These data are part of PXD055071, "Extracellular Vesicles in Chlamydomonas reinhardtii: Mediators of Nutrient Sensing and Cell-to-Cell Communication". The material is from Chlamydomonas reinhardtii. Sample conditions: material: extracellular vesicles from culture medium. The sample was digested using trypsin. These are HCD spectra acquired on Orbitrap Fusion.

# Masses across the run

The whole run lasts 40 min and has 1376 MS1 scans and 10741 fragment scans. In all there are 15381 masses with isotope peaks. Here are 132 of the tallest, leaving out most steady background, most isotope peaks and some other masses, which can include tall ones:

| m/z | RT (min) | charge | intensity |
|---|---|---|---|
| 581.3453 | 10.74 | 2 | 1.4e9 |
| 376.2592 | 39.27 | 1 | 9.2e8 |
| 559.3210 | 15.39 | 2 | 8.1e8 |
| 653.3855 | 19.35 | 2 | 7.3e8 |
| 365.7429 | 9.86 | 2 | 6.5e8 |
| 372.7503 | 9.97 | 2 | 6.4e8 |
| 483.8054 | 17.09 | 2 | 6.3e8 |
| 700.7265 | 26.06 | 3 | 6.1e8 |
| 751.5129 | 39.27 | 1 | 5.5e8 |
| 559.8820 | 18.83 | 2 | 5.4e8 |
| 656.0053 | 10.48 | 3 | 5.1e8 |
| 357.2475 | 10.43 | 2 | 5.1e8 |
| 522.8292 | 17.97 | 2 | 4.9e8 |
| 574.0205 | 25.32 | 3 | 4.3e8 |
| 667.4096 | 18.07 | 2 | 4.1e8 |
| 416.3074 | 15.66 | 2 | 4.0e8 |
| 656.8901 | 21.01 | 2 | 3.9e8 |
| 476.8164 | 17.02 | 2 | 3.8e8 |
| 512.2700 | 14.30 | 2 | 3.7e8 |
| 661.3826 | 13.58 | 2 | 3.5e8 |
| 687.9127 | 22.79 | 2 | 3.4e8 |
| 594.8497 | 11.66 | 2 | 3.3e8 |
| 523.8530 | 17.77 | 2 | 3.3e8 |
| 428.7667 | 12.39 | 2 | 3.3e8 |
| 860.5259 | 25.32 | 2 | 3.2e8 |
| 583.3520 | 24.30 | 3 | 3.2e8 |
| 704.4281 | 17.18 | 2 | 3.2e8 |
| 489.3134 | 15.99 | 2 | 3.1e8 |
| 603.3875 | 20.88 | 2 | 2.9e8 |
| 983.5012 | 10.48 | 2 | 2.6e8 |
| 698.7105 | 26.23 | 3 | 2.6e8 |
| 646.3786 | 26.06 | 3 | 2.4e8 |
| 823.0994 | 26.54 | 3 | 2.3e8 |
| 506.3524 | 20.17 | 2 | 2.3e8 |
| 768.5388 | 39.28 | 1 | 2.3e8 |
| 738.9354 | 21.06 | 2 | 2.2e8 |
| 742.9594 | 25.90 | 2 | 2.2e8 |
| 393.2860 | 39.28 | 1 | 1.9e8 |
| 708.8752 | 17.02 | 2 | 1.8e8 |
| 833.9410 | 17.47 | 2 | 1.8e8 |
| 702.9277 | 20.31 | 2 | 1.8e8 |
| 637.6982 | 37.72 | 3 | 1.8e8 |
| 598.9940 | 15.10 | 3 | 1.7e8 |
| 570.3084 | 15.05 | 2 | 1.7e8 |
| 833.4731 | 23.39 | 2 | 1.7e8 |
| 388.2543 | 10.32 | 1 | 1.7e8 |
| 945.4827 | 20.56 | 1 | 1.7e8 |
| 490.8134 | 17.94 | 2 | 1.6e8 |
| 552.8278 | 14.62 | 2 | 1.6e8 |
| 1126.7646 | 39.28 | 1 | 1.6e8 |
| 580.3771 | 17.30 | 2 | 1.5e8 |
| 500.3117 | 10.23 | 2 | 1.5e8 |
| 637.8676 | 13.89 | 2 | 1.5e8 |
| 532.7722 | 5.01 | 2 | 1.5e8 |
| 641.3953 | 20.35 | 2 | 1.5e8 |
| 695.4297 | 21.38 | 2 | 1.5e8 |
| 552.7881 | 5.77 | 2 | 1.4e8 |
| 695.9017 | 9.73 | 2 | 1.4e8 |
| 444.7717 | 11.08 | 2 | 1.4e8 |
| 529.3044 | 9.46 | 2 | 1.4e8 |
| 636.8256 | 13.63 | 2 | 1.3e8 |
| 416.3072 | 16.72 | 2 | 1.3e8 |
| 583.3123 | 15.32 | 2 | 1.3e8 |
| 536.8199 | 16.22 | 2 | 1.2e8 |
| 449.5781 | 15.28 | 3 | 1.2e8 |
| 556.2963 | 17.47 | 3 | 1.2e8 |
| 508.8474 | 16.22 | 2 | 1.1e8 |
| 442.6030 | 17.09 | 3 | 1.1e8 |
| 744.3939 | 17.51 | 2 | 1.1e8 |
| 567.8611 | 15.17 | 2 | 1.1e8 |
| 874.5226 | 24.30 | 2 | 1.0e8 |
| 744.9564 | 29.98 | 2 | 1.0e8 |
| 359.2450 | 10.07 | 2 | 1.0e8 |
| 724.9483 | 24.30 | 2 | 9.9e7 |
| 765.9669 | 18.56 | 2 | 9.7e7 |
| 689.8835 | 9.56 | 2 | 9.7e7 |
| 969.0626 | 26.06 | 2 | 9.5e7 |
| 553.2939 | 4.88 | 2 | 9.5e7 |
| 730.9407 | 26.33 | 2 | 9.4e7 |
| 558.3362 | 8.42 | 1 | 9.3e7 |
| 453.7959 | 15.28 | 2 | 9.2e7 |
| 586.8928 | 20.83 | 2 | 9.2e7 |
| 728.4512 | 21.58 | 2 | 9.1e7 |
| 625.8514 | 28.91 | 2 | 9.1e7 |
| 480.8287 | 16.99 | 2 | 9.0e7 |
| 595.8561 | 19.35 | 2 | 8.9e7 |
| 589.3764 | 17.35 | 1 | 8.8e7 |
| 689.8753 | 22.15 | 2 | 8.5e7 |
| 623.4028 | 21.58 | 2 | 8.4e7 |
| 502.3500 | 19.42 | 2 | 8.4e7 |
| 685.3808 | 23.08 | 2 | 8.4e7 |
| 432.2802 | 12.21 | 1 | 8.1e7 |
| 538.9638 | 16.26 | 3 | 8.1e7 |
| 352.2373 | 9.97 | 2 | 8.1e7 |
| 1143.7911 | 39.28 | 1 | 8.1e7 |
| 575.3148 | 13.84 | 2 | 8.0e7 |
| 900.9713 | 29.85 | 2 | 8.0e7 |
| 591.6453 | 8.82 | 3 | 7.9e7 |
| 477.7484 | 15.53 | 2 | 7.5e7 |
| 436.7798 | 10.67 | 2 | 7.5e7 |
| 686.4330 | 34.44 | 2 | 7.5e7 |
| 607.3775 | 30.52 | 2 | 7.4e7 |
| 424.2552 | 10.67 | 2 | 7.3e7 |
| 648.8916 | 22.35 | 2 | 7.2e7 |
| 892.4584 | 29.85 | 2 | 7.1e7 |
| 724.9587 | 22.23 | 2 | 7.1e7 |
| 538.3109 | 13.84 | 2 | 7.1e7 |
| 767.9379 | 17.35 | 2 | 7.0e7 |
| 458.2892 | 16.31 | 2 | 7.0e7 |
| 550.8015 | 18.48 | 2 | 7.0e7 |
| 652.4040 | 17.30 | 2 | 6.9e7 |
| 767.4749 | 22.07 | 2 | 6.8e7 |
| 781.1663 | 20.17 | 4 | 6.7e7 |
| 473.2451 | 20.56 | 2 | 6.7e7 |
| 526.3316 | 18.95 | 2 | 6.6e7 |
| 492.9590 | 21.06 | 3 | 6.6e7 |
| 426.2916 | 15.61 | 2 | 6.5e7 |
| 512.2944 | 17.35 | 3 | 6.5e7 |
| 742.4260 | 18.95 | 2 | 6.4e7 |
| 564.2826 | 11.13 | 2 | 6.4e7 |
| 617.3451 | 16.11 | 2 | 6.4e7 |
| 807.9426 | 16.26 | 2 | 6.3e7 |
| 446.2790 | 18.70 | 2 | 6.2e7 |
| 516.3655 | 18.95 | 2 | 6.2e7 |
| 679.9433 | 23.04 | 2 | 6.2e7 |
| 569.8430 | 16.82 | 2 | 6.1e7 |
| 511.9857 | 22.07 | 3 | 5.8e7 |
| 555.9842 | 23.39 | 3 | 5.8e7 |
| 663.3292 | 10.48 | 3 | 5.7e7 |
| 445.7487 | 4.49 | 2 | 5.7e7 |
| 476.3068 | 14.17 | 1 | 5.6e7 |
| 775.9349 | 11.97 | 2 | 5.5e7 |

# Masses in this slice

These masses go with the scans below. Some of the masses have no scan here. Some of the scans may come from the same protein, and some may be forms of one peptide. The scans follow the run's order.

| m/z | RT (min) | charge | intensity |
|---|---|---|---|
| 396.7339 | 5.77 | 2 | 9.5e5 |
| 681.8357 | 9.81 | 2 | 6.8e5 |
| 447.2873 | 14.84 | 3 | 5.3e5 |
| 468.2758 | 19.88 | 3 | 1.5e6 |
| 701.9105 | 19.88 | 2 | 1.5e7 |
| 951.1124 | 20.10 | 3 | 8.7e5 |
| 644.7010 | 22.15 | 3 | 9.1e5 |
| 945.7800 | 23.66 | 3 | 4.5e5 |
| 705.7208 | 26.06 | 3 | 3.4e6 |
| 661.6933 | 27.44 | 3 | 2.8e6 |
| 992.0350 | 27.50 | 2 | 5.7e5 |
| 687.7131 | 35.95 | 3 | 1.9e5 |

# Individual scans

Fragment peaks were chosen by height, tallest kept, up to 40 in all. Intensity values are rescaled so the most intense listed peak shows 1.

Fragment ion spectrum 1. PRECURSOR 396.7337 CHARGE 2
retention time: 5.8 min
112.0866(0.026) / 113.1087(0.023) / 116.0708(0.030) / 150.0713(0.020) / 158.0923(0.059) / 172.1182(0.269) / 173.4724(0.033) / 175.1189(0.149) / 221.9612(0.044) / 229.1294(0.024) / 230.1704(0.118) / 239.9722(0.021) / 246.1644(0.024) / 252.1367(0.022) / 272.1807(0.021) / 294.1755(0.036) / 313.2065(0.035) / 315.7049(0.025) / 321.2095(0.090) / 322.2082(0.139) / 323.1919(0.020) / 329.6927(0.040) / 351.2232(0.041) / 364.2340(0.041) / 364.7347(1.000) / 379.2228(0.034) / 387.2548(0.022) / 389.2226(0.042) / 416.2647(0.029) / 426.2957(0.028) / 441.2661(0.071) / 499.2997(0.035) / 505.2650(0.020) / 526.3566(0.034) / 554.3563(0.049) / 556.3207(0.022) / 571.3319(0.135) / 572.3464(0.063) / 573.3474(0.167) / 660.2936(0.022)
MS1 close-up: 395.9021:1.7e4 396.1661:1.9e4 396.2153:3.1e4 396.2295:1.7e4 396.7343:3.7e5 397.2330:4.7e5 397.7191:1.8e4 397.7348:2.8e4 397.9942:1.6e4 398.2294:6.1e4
First choice: unassigned

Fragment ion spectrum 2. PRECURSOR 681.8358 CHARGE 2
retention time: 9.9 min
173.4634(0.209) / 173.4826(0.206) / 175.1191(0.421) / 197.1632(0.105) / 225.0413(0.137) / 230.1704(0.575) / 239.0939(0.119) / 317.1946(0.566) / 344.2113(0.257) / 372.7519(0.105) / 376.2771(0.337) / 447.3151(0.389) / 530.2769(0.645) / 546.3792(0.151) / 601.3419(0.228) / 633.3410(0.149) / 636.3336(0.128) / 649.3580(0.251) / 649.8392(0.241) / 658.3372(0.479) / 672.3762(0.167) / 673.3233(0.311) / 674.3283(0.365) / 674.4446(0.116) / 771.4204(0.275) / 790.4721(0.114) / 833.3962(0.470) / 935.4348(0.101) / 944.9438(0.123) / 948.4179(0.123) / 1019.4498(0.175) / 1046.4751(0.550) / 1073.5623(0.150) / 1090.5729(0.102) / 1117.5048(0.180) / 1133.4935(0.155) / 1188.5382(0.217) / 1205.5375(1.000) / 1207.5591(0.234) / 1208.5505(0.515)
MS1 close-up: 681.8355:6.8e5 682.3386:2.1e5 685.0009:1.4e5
First choice: [TMT6plex]-NADQLC[Carbamidomethyl]DAAR
Match confidence: secure, 99%
Assigned peaks: y1 at 175.1191, tag ion at 230.1704, y3 at 317.1946, b1 at 344.2113, b3 at 530.2769, b4 at 658.3372, precursor-NH3²⁺ at 673.3233, b5 at 771.4204, y7 at 833.3962, y8 at 948.4179, y9 at 1019.4498, b7 at 1046.4751, b8 at 1117.5048, b9 at 1188.5382

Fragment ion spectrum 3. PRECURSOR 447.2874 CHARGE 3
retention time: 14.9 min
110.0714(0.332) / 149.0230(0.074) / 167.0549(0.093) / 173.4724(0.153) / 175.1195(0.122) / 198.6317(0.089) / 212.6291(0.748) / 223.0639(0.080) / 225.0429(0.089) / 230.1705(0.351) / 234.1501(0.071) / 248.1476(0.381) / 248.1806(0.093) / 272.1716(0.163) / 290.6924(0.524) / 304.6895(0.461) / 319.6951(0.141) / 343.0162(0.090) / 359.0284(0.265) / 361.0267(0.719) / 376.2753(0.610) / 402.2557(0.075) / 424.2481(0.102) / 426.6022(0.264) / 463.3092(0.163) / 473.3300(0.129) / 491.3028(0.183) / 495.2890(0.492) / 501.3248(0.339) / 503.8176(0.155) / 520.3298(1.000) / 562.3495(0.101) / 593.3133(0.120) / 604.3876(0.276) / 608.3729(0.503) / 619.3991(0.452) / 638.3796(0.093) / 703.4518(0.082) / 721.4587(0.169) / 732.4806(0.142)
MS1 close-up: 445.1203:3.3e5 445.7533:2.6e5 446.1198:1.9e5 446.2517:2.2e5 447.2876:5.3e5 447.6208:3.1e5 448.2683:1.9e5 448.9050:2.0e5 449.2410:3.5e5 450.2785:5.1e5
First choice: [TMT6plex]-H[Carbamidomethyl]ALLVGSK[TMT6plex]
Match confidence: probable, 90%
Assigned peaks: immonium H at 110.0714, b1²⁺ at 212.6291, tag ion at 230.1705, b2²⁺ at 248.1476, b3²⁺ at 304.6895, y1 at 376.2753, b1 at 424.2481, y2 at 463.3092, b2 at 495.2890, y3 at 520.3298, b3 at 608.3729, y4 at 619.3991, b4-H2O at 703.4518, b4 at 721.4587, y5 at 732.4806

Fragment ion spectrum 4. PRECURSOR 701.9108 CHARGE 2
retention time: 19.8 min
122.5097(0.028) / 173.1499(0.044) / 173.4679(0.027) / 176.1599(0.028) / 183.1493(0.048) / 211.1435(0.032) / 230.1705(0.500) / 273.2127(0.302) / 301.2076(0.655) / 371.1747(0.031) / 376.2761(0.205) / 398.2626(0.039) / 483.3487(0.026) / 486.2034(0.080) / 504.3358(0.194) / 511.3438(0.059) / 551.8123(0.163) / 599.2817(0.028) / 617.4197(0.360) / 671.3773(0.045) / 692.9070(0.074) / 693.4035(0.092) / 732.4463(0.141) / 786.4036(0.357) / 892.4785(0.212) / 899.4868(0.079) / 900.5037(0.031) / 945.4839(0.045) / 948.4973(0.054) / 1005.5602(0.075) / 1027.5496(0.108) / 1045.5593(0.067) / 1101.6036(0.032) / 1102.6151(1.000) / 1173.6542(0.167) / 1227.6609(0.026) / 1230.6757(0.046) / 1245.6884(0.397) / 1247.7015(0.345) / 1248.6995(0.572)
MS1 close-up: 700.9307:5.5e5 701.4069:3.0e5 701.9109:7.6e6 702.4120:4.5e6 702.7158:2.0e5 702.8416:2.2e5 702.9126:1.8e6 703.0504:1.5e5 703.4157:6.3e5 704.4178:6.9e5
First choice: [TMT6plex]-APLC[Carbamidomethyl]DIQK[TMT6plex]
Match confidence: secure, 99%
Assigned peaks: int. PL-CO at 183.1493, int. PL at 211.1435, tag ion at 230.1705, a1 at 273.2127, b1 at 301.2076, int. PLC[Carbamidomethyl] at 371.1747, y1 at 376.2761, b2 at 398.2626, a3 at 483.3487, int. PLC[Carbamidomethyl]D at 486.2034, y2 at 504.3358, b3 at 511.3438, y7²⁺ at 551.8123, y3 at 617.4197, b4 at 671.3773, precursor-H2O²⁺ at 692.9070, precursor-NH3²⁺ at 693.4035, y4 at 732.4463, b5 at 786.4036, y5 at 892.4785, b6 at 899.4868, y6 at 1005.5602, b7 at 1027.5496, y7 at 1102.6151

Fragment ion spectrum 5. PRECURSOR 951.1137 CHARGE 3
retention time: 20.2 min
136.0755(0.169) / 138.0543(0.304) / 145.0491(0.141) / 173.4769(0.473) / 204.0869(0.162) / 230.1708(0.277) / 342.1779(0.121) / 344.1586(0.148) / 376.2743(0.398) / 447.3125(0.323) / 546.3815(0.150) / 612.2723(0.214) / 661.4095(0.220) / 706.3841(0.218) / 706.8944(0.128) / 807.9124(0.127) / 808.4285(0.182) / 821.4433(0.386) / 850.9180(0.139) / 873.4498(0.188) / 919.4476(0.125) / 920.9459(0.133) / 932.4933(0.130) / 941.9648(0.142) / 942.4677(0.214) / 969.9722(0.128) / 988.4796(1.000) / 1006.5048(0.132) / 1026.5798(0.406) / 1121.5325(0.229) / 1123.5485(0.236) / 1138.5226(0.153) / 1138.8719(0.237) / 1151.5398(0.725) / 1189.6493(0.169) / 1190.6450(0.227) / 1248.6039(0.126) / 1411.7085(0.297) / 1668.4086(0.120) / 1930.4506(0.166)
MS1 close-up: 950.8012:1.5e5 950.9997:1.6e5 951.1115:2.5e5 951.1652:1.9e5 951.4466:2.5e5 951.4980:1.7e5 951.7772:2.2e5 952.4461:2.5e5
First choice: [TMT6plex]-GINTEEDYPYTAM[Oxidation]DGQC[Carbamidomethyl]DVAK[TMT6plex]
Match confidence: secure, 99%
Assigned peaks: immonium Y at 136.0755, tag ion at 230.1708, y1 at 376.2743, y2 at 447.3125, y3 at 546.3815, y4 at 661.4095, y5 at 821.4433, b6 at 873.4498, b7 at 988.4796, y7 at 1006.5048, y8 at 1121.5325, a8 at 1123.5485, b8 at 1151.5398, b9 at 1248.6039

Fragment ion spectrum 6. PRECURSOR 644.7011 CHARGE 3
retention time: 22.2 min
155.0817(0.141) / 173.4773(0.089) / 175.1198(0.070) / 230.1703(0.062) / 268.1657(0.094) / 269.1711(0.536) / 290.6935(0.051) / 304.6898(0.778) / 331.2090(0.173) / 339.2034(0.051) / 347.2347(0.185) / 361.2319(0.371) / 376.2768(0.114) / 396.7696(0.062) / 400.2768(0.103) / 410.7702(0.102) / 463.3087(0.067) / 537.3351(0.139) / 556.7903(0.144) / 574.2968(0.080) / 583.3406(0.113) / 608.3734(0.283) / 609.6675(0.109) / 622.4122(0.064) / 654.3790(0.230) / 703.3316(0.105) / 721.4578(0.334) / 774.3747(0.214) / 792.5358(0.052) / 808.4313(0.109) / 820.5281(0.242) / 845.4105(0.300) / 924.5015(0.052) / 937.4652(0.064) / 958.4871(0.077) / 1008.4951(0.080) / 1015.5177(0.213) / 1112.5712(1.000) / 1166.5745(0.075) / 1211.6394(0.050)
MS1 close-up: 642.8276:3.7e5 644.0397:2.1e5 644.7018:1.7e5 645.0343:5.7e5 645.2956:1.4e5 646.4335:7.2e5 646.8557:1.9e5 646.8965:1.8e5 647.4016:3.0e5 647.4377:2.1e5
First choice: [TMT6plex]-AVHALVPGLAAEQDGVR
Match confidence: secure, 99%
Assigned peaks: int. PG at 155.0817, y1 at 175.1198, tag ion at 230.1703, int. PGL at 268.1657, b3²⁺ at 269.1711, b4²⁺ at 304.6898, y3 at 331.2090, int. PGLA at 339.2034, b5²⁺ at 361.2319, b2 at 400.2768, b6²⁺ at 410.7702, b3 at 537.3351, y11²⁺ at 556.7903, y5 at 574.2968, b4 at 608.3734, y6 at 703.3316, b5 at 721.4578, y7 at 774.3747, a6 at 792.5358, b6 at 820.5281, y8 at 845.4105, y9 at 958.4871, y10 at 1015.5177, y11 at 1112.5712, y12 at 1211.6394

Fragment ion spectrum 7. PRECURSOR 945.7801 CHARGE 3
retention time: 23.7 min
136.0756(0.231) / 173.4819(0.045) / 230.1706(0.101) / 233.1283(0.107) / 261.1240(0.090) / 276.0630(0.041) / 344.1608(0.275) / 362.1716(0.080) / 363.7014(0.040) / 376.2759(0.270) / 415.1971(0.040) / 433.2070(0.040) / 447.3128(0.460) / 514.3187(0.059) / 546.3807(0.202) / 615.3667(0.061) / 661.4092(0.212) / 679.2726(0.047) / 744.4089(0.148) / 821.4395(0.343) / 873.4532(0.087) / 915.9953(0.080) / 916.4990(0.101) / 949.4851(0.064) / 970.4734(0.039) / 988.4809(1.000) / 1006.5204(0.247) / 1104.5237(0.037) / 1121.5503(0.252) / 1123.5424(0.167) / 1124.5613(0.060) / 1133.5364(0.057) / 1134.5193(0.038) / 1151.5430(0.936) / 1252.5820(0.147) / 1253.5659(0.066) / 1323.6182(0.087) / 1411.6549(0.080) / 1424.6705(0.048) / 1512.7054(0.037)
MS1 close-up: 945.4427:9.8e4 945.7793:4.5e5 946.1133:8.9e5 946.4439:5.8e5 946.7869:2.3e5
Compared with scan 5, the neutral mass is about 16.00 Da lighter. Shared peaks include that scan's b8, y1, y2, y3, y4, y5, y7 and y8.
First choice: [TMT6plex]-GINTEEDYPYTAMDGQC[Carbamidomethyl]DVAK[TMT6plex]
Match confidence: secure, 99%
Assigned peaks: immonium Y at 136.0756, tag ion at 230.1706, int. YP-CO at 233.1283, int. YP at 261.1240, int. C[Carbamidomethyl]D at 276.0630, int. PYT-H2O at 344.1608, int. PYT at 362.1716, y1 at 376.2759, int. PYTA at 433.2070, y2 at 447.3128, b3 at 514.3187, y3 at 546.3807, b4 at 615.3667, y4 at 661.4092, int. PYTAMD at 679.2726, b5 at 744.4089, y5 at 821.4395, b6 at 873.4532, b7-H2O at 970.4734, b7 at 988.4809, y7 at 1006.5204, y8-NH3 at 1104.5237, y8 at 1121.5503, a8 at 1123.5424, b8-H2O at 1133.5364, b8-NH3 at 1134.5193, b8 at 1151.5430, y9 at 1252.5820, y10 at 1323.6182, b10 at 1411.6549, y11 at 1424.6705, b11 at 1512.7054

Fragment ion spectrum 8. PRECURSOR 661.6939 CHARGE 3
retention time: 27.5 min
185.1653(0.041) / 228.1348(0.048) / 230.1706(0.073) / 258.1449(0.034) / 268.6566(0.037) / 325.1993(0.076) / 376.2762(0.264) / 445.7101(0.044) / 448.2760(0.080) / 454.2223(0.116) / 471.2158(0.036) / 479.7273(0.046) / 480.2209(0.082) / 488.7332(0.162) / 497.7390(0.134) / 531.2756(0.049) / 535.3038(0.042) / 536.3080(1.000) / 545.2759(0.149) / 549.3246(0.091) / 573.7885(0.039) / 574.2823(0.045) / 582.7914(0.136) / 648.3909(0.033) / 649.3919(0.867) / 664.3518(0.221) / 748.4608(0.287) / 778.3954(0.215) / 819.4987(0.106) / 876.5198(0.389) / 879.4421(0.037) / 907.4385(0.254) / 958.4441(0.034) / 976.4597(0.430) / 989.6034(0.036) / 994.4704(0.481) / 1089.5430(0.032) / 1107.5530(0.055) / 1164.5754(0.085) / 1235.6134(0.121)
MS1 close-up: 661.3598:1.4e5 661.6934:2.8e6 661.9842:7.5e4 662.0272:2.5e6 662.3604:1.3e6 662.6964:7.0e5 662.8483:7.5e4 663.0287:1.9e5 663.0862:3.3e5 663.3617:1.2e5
First choice: [TMT6plex]-FATDNESIGAVIC[Carbamidomethyl]K[TMT6plex]
Match confidence: secure, 99%
Assigned peaks: int. GAV at 228.1348, tag ion at 230.1706, int. SIG at 258.1449, y2²⁺ at 268.6566, y3²⁺ at 325.1993, y1 at 376.2762, b2 at 448.2760, y2 at 536.3080, b3 at 549.3246, y3 at 649.3919, b4 at 664.3518, y4 at 748.4608, b5 at 778.3954, y5 at 819.4987, y6 at 876.5198, a6 at 879.4421, b6 at 907.4385, b7-H2O at 976.4597, y7 at 989.6034, b7 at 994.4704, b8-H2O at 1089.5430, b8 at 1107.5530, b9 at 1164.5754, b10 at 1235.6134

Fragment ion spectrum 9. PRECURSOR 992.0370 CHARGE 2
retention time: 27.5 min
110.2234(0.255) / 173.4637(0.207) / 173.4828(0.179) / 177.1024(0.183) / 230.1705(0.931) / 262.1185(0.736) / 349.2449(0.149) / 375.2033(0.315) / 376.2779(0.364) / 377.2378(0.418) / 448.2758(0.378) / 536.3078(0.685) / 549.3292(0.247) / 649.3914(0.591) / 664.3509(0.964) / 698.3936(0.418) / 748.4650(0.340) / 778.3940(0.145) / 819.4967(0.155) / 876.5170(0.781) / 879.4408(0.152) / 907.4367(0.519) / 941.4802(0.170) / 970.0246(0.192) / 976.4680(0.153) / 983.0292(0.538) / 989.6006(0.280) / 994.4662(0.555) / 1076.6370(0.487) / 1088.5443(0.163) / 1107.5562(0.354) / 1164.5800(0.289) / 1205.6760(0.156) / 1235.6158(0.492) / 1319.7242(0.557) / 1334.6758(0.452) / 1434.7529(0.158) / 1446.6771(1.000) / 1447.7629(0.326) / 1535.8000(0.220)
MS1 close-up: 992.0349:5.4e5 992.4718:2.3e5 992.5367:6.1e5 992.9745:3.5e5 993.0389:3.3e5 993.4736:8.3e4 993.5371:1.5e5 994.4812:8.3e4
The same neutral mass as scan 8, at another charge and at about the same time. The peaks in common include scan 8's b10, y1, y2, y3, y4, y5, y6 and y7.
First choice: [TMT6plex]-FATDNESIGAVIC[Carbamidomethyl]K[TMT6plex]
Match confidence: secure, 99%
Assigned peaks: tag ion at 230.1705, a1 at 349.2449, y1 at 376.2779, b1 at 377.2378, b2 at 448.2758, y2 at 536.3078, b3 at 549.3292, y3 at 649.3914, b4 at 664.3509, y4 at 748.4650, b5 at 778.3940, y5 at 819.4967, y6 at 876.5170, a6 at 879.4408, b6 at 907.4367, b7-H2O at 976.4680, precursor-H2O²⁺ at 983.0292, y7 at 989.6006, b7 at 994.4662, y8 at 1076.6370, b8 at 1107.5562, b9 at 1164.5800, y9 at 1205.6760, b10 at 1235.6158, y10 at 1319.7242, b11 at 1334.6758, y11 at 1434.7529, b12 at 1447.7629, y12 at 1535.8000

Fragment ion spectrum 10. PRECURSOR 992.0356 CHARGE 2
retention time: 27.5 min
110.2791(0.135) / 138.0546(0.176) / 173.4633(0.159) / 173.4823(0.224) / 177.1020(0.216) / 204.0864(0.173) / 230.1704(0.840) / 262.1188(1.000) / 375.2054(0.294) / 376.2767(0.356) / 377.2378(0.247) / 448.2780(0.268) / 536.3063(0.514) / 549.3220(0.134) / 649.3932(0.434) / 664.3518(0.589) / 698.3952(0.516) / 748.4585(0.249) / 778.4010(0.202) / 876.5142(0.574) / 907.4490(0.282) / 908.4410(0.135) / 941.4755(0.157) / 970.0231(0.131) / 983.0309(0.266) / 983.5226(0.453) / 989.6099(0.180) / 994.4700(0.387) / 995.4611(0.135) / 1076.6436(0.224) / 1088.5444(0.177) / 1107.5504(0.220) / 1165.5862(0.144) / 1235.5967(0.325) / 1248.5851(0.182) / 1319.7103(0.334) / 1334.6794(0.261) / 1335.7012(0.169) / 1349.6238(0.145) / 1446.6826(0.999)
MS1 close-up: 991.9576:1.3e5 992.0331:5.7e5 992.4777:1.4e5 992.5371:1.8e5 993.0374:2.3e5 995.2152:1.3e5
Same precursor as scan 9 and at about the same time. The peaks in common include scan 9's y1, y2, y3, y4, y6, y7, y8 and y10.
First choice: [TMT6plex]-FATDNESIGAVIC[Carbamidomethyl]K[TMT6plex]
Match confidence: secure, 99%
Assigned peaks: tag ion at 230.1704, y1 at 376.2767, b1 at 377.2378, b2 at 448.2780, y2 at 536.3063, b3 at 549.3220, y3 at 649.3932, b4 at 664.3518, y4 at 748.4585, b5 at 778.4010, y6 at 876.5142, b6 at 907.4490, precursor-H2O²⁺ at 983.0309, precursor-NH3²⁺ at 983.5226, y7 at 989.6099, b7 at 994.4700, y8 at 1076.6436, b8 at 1107.5504, b10 at 1235.5967, y10 at 1319.7103, b11 at 1334.6794

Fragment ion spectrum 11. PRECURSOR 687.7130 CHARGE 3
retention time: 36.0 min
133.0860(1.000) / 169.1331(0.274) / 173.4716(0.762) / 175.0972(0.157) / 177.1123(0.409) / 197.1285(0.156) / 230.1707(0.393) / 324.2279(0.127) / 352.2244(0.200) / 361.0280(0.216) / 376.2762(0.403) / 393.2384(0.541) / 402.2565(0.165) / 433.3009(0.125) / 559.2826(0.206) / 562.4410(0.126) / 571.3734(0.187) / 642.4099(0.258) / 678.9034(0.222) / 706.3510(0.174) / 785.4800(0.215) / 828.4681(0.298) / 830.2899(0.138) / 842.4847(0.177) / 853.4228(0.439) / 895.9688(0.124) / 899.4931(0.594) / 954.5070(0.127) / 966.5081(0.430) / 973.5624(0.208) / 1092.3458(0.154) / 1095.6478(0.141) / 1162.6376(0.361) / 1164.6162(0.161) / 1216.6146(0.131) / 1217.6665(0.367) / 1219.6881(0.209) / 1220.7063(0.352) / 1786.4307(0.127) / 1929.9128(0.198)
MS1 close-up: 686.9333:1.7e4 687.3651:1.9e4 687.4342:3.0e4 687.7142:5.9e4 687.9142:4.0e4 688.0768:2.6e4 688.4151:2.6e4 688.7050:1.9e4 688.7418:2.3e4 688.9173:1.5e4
First choice: [TMT6plex]-DLLAEGAPVLFFPEGTR
Match confidence: secure, 99%
Assigned peaks: tag ion at 230.1707, y5 at 559.2826, b3 at 571.3734, b4 at 642.4099, y6 at 706.3510, b6 at 828.4681, y7 at 853.4228, b7 at 899.4931, y8 at 966.5081, y10 at 1162.6376, y11-NH3 at 1216.6146

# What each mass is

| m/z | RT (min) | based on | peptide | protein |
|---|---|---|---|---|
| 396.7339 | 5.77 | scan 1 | not assigned | - |
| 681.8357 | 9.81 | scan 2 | [TMT6plex]-NADQLC[Carbamidomethyl]DAAR | CHLREDRAFT_174358 |
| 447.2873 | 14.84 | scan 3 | [TMT6plex]-H[Carbamidomethyl]ALLVGSK[TMT6plex] | EGF-like domain-containing protein (A0A2K3D287) |
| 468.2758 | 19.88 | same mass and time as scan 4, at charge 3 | [TMT6plex]-APLC[Carbamidomethyl]DIQK[TMT6plex] | EGF-like domain-containing protein (A0A2K3D287) |
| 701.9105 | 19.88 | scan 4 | [TMT6plex]-APLC[Carbamidomethyl]DIQK[TMT6plex] | EGF-like domain-containing protein (A0A2K3D287) |
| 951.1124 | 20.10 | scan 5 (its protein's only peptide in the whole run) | [TMT6plex]-GINTEEDYPYTAM[Oxidation]DGQC[Carbamidomethyl]DVAK[TMT6plex] | Uncharacterized protein (A0A2K3DFE4) (rests on one peptide) |
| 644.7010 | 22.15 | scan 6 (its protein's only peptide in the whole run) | [TMT6plex]-AVHALVPGLAAEQDGVR | Uncharacterized protein (A0A2K3CNG0) (rests on one peptide) |
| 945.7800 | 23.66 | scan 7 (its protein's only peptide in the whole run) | [TMT6plex]-GINTEEDYPYTAMDGQC[Carbamidomethyl]DVAK[TMT6plex] | Uncharacterized protein (A0A2K3DFE4) (rests on one peptide) |
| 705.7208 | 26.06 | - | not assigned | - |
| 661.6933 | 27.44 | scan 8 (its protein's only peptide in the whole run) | [TMT6plex]-FATDNESIGAVIC[Carbamidomethyl]K[TMT6plex] | UspA domain-containing protein (A8IXZ2) (rests on one peptide) |
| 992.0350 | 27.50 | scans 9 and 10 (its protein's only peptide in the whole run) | [TMT6plex]-FATDNESIGAVIC[Carbamidomethyl]K[TMT6plex] | UspA domain-containing protein (A8IXZ2) (rests on one peptide) |
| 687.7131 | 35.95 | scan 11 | [TMT6plex]-DLLAEGAPVLFFPEGTR | CHLREDRAFT_174358 |

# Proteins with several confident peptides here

- Scans 2 and 11: 2 peptides of 1-acyl-sn-glycerol-3-phosphate acyltransferase CHLREDRAFT_174358 (CHLREDRAFT_174358, A8J0J0). These scans cover residues 222-238 and 300-309 of its 332 residues.
- Scans 3 and 4: 2 peptides of EGF-like domain-containing protein (CHLRE_12g489300v5, A0A2K3D287). These scans cover residues 23-30 and 56-63 of its 1063 residues.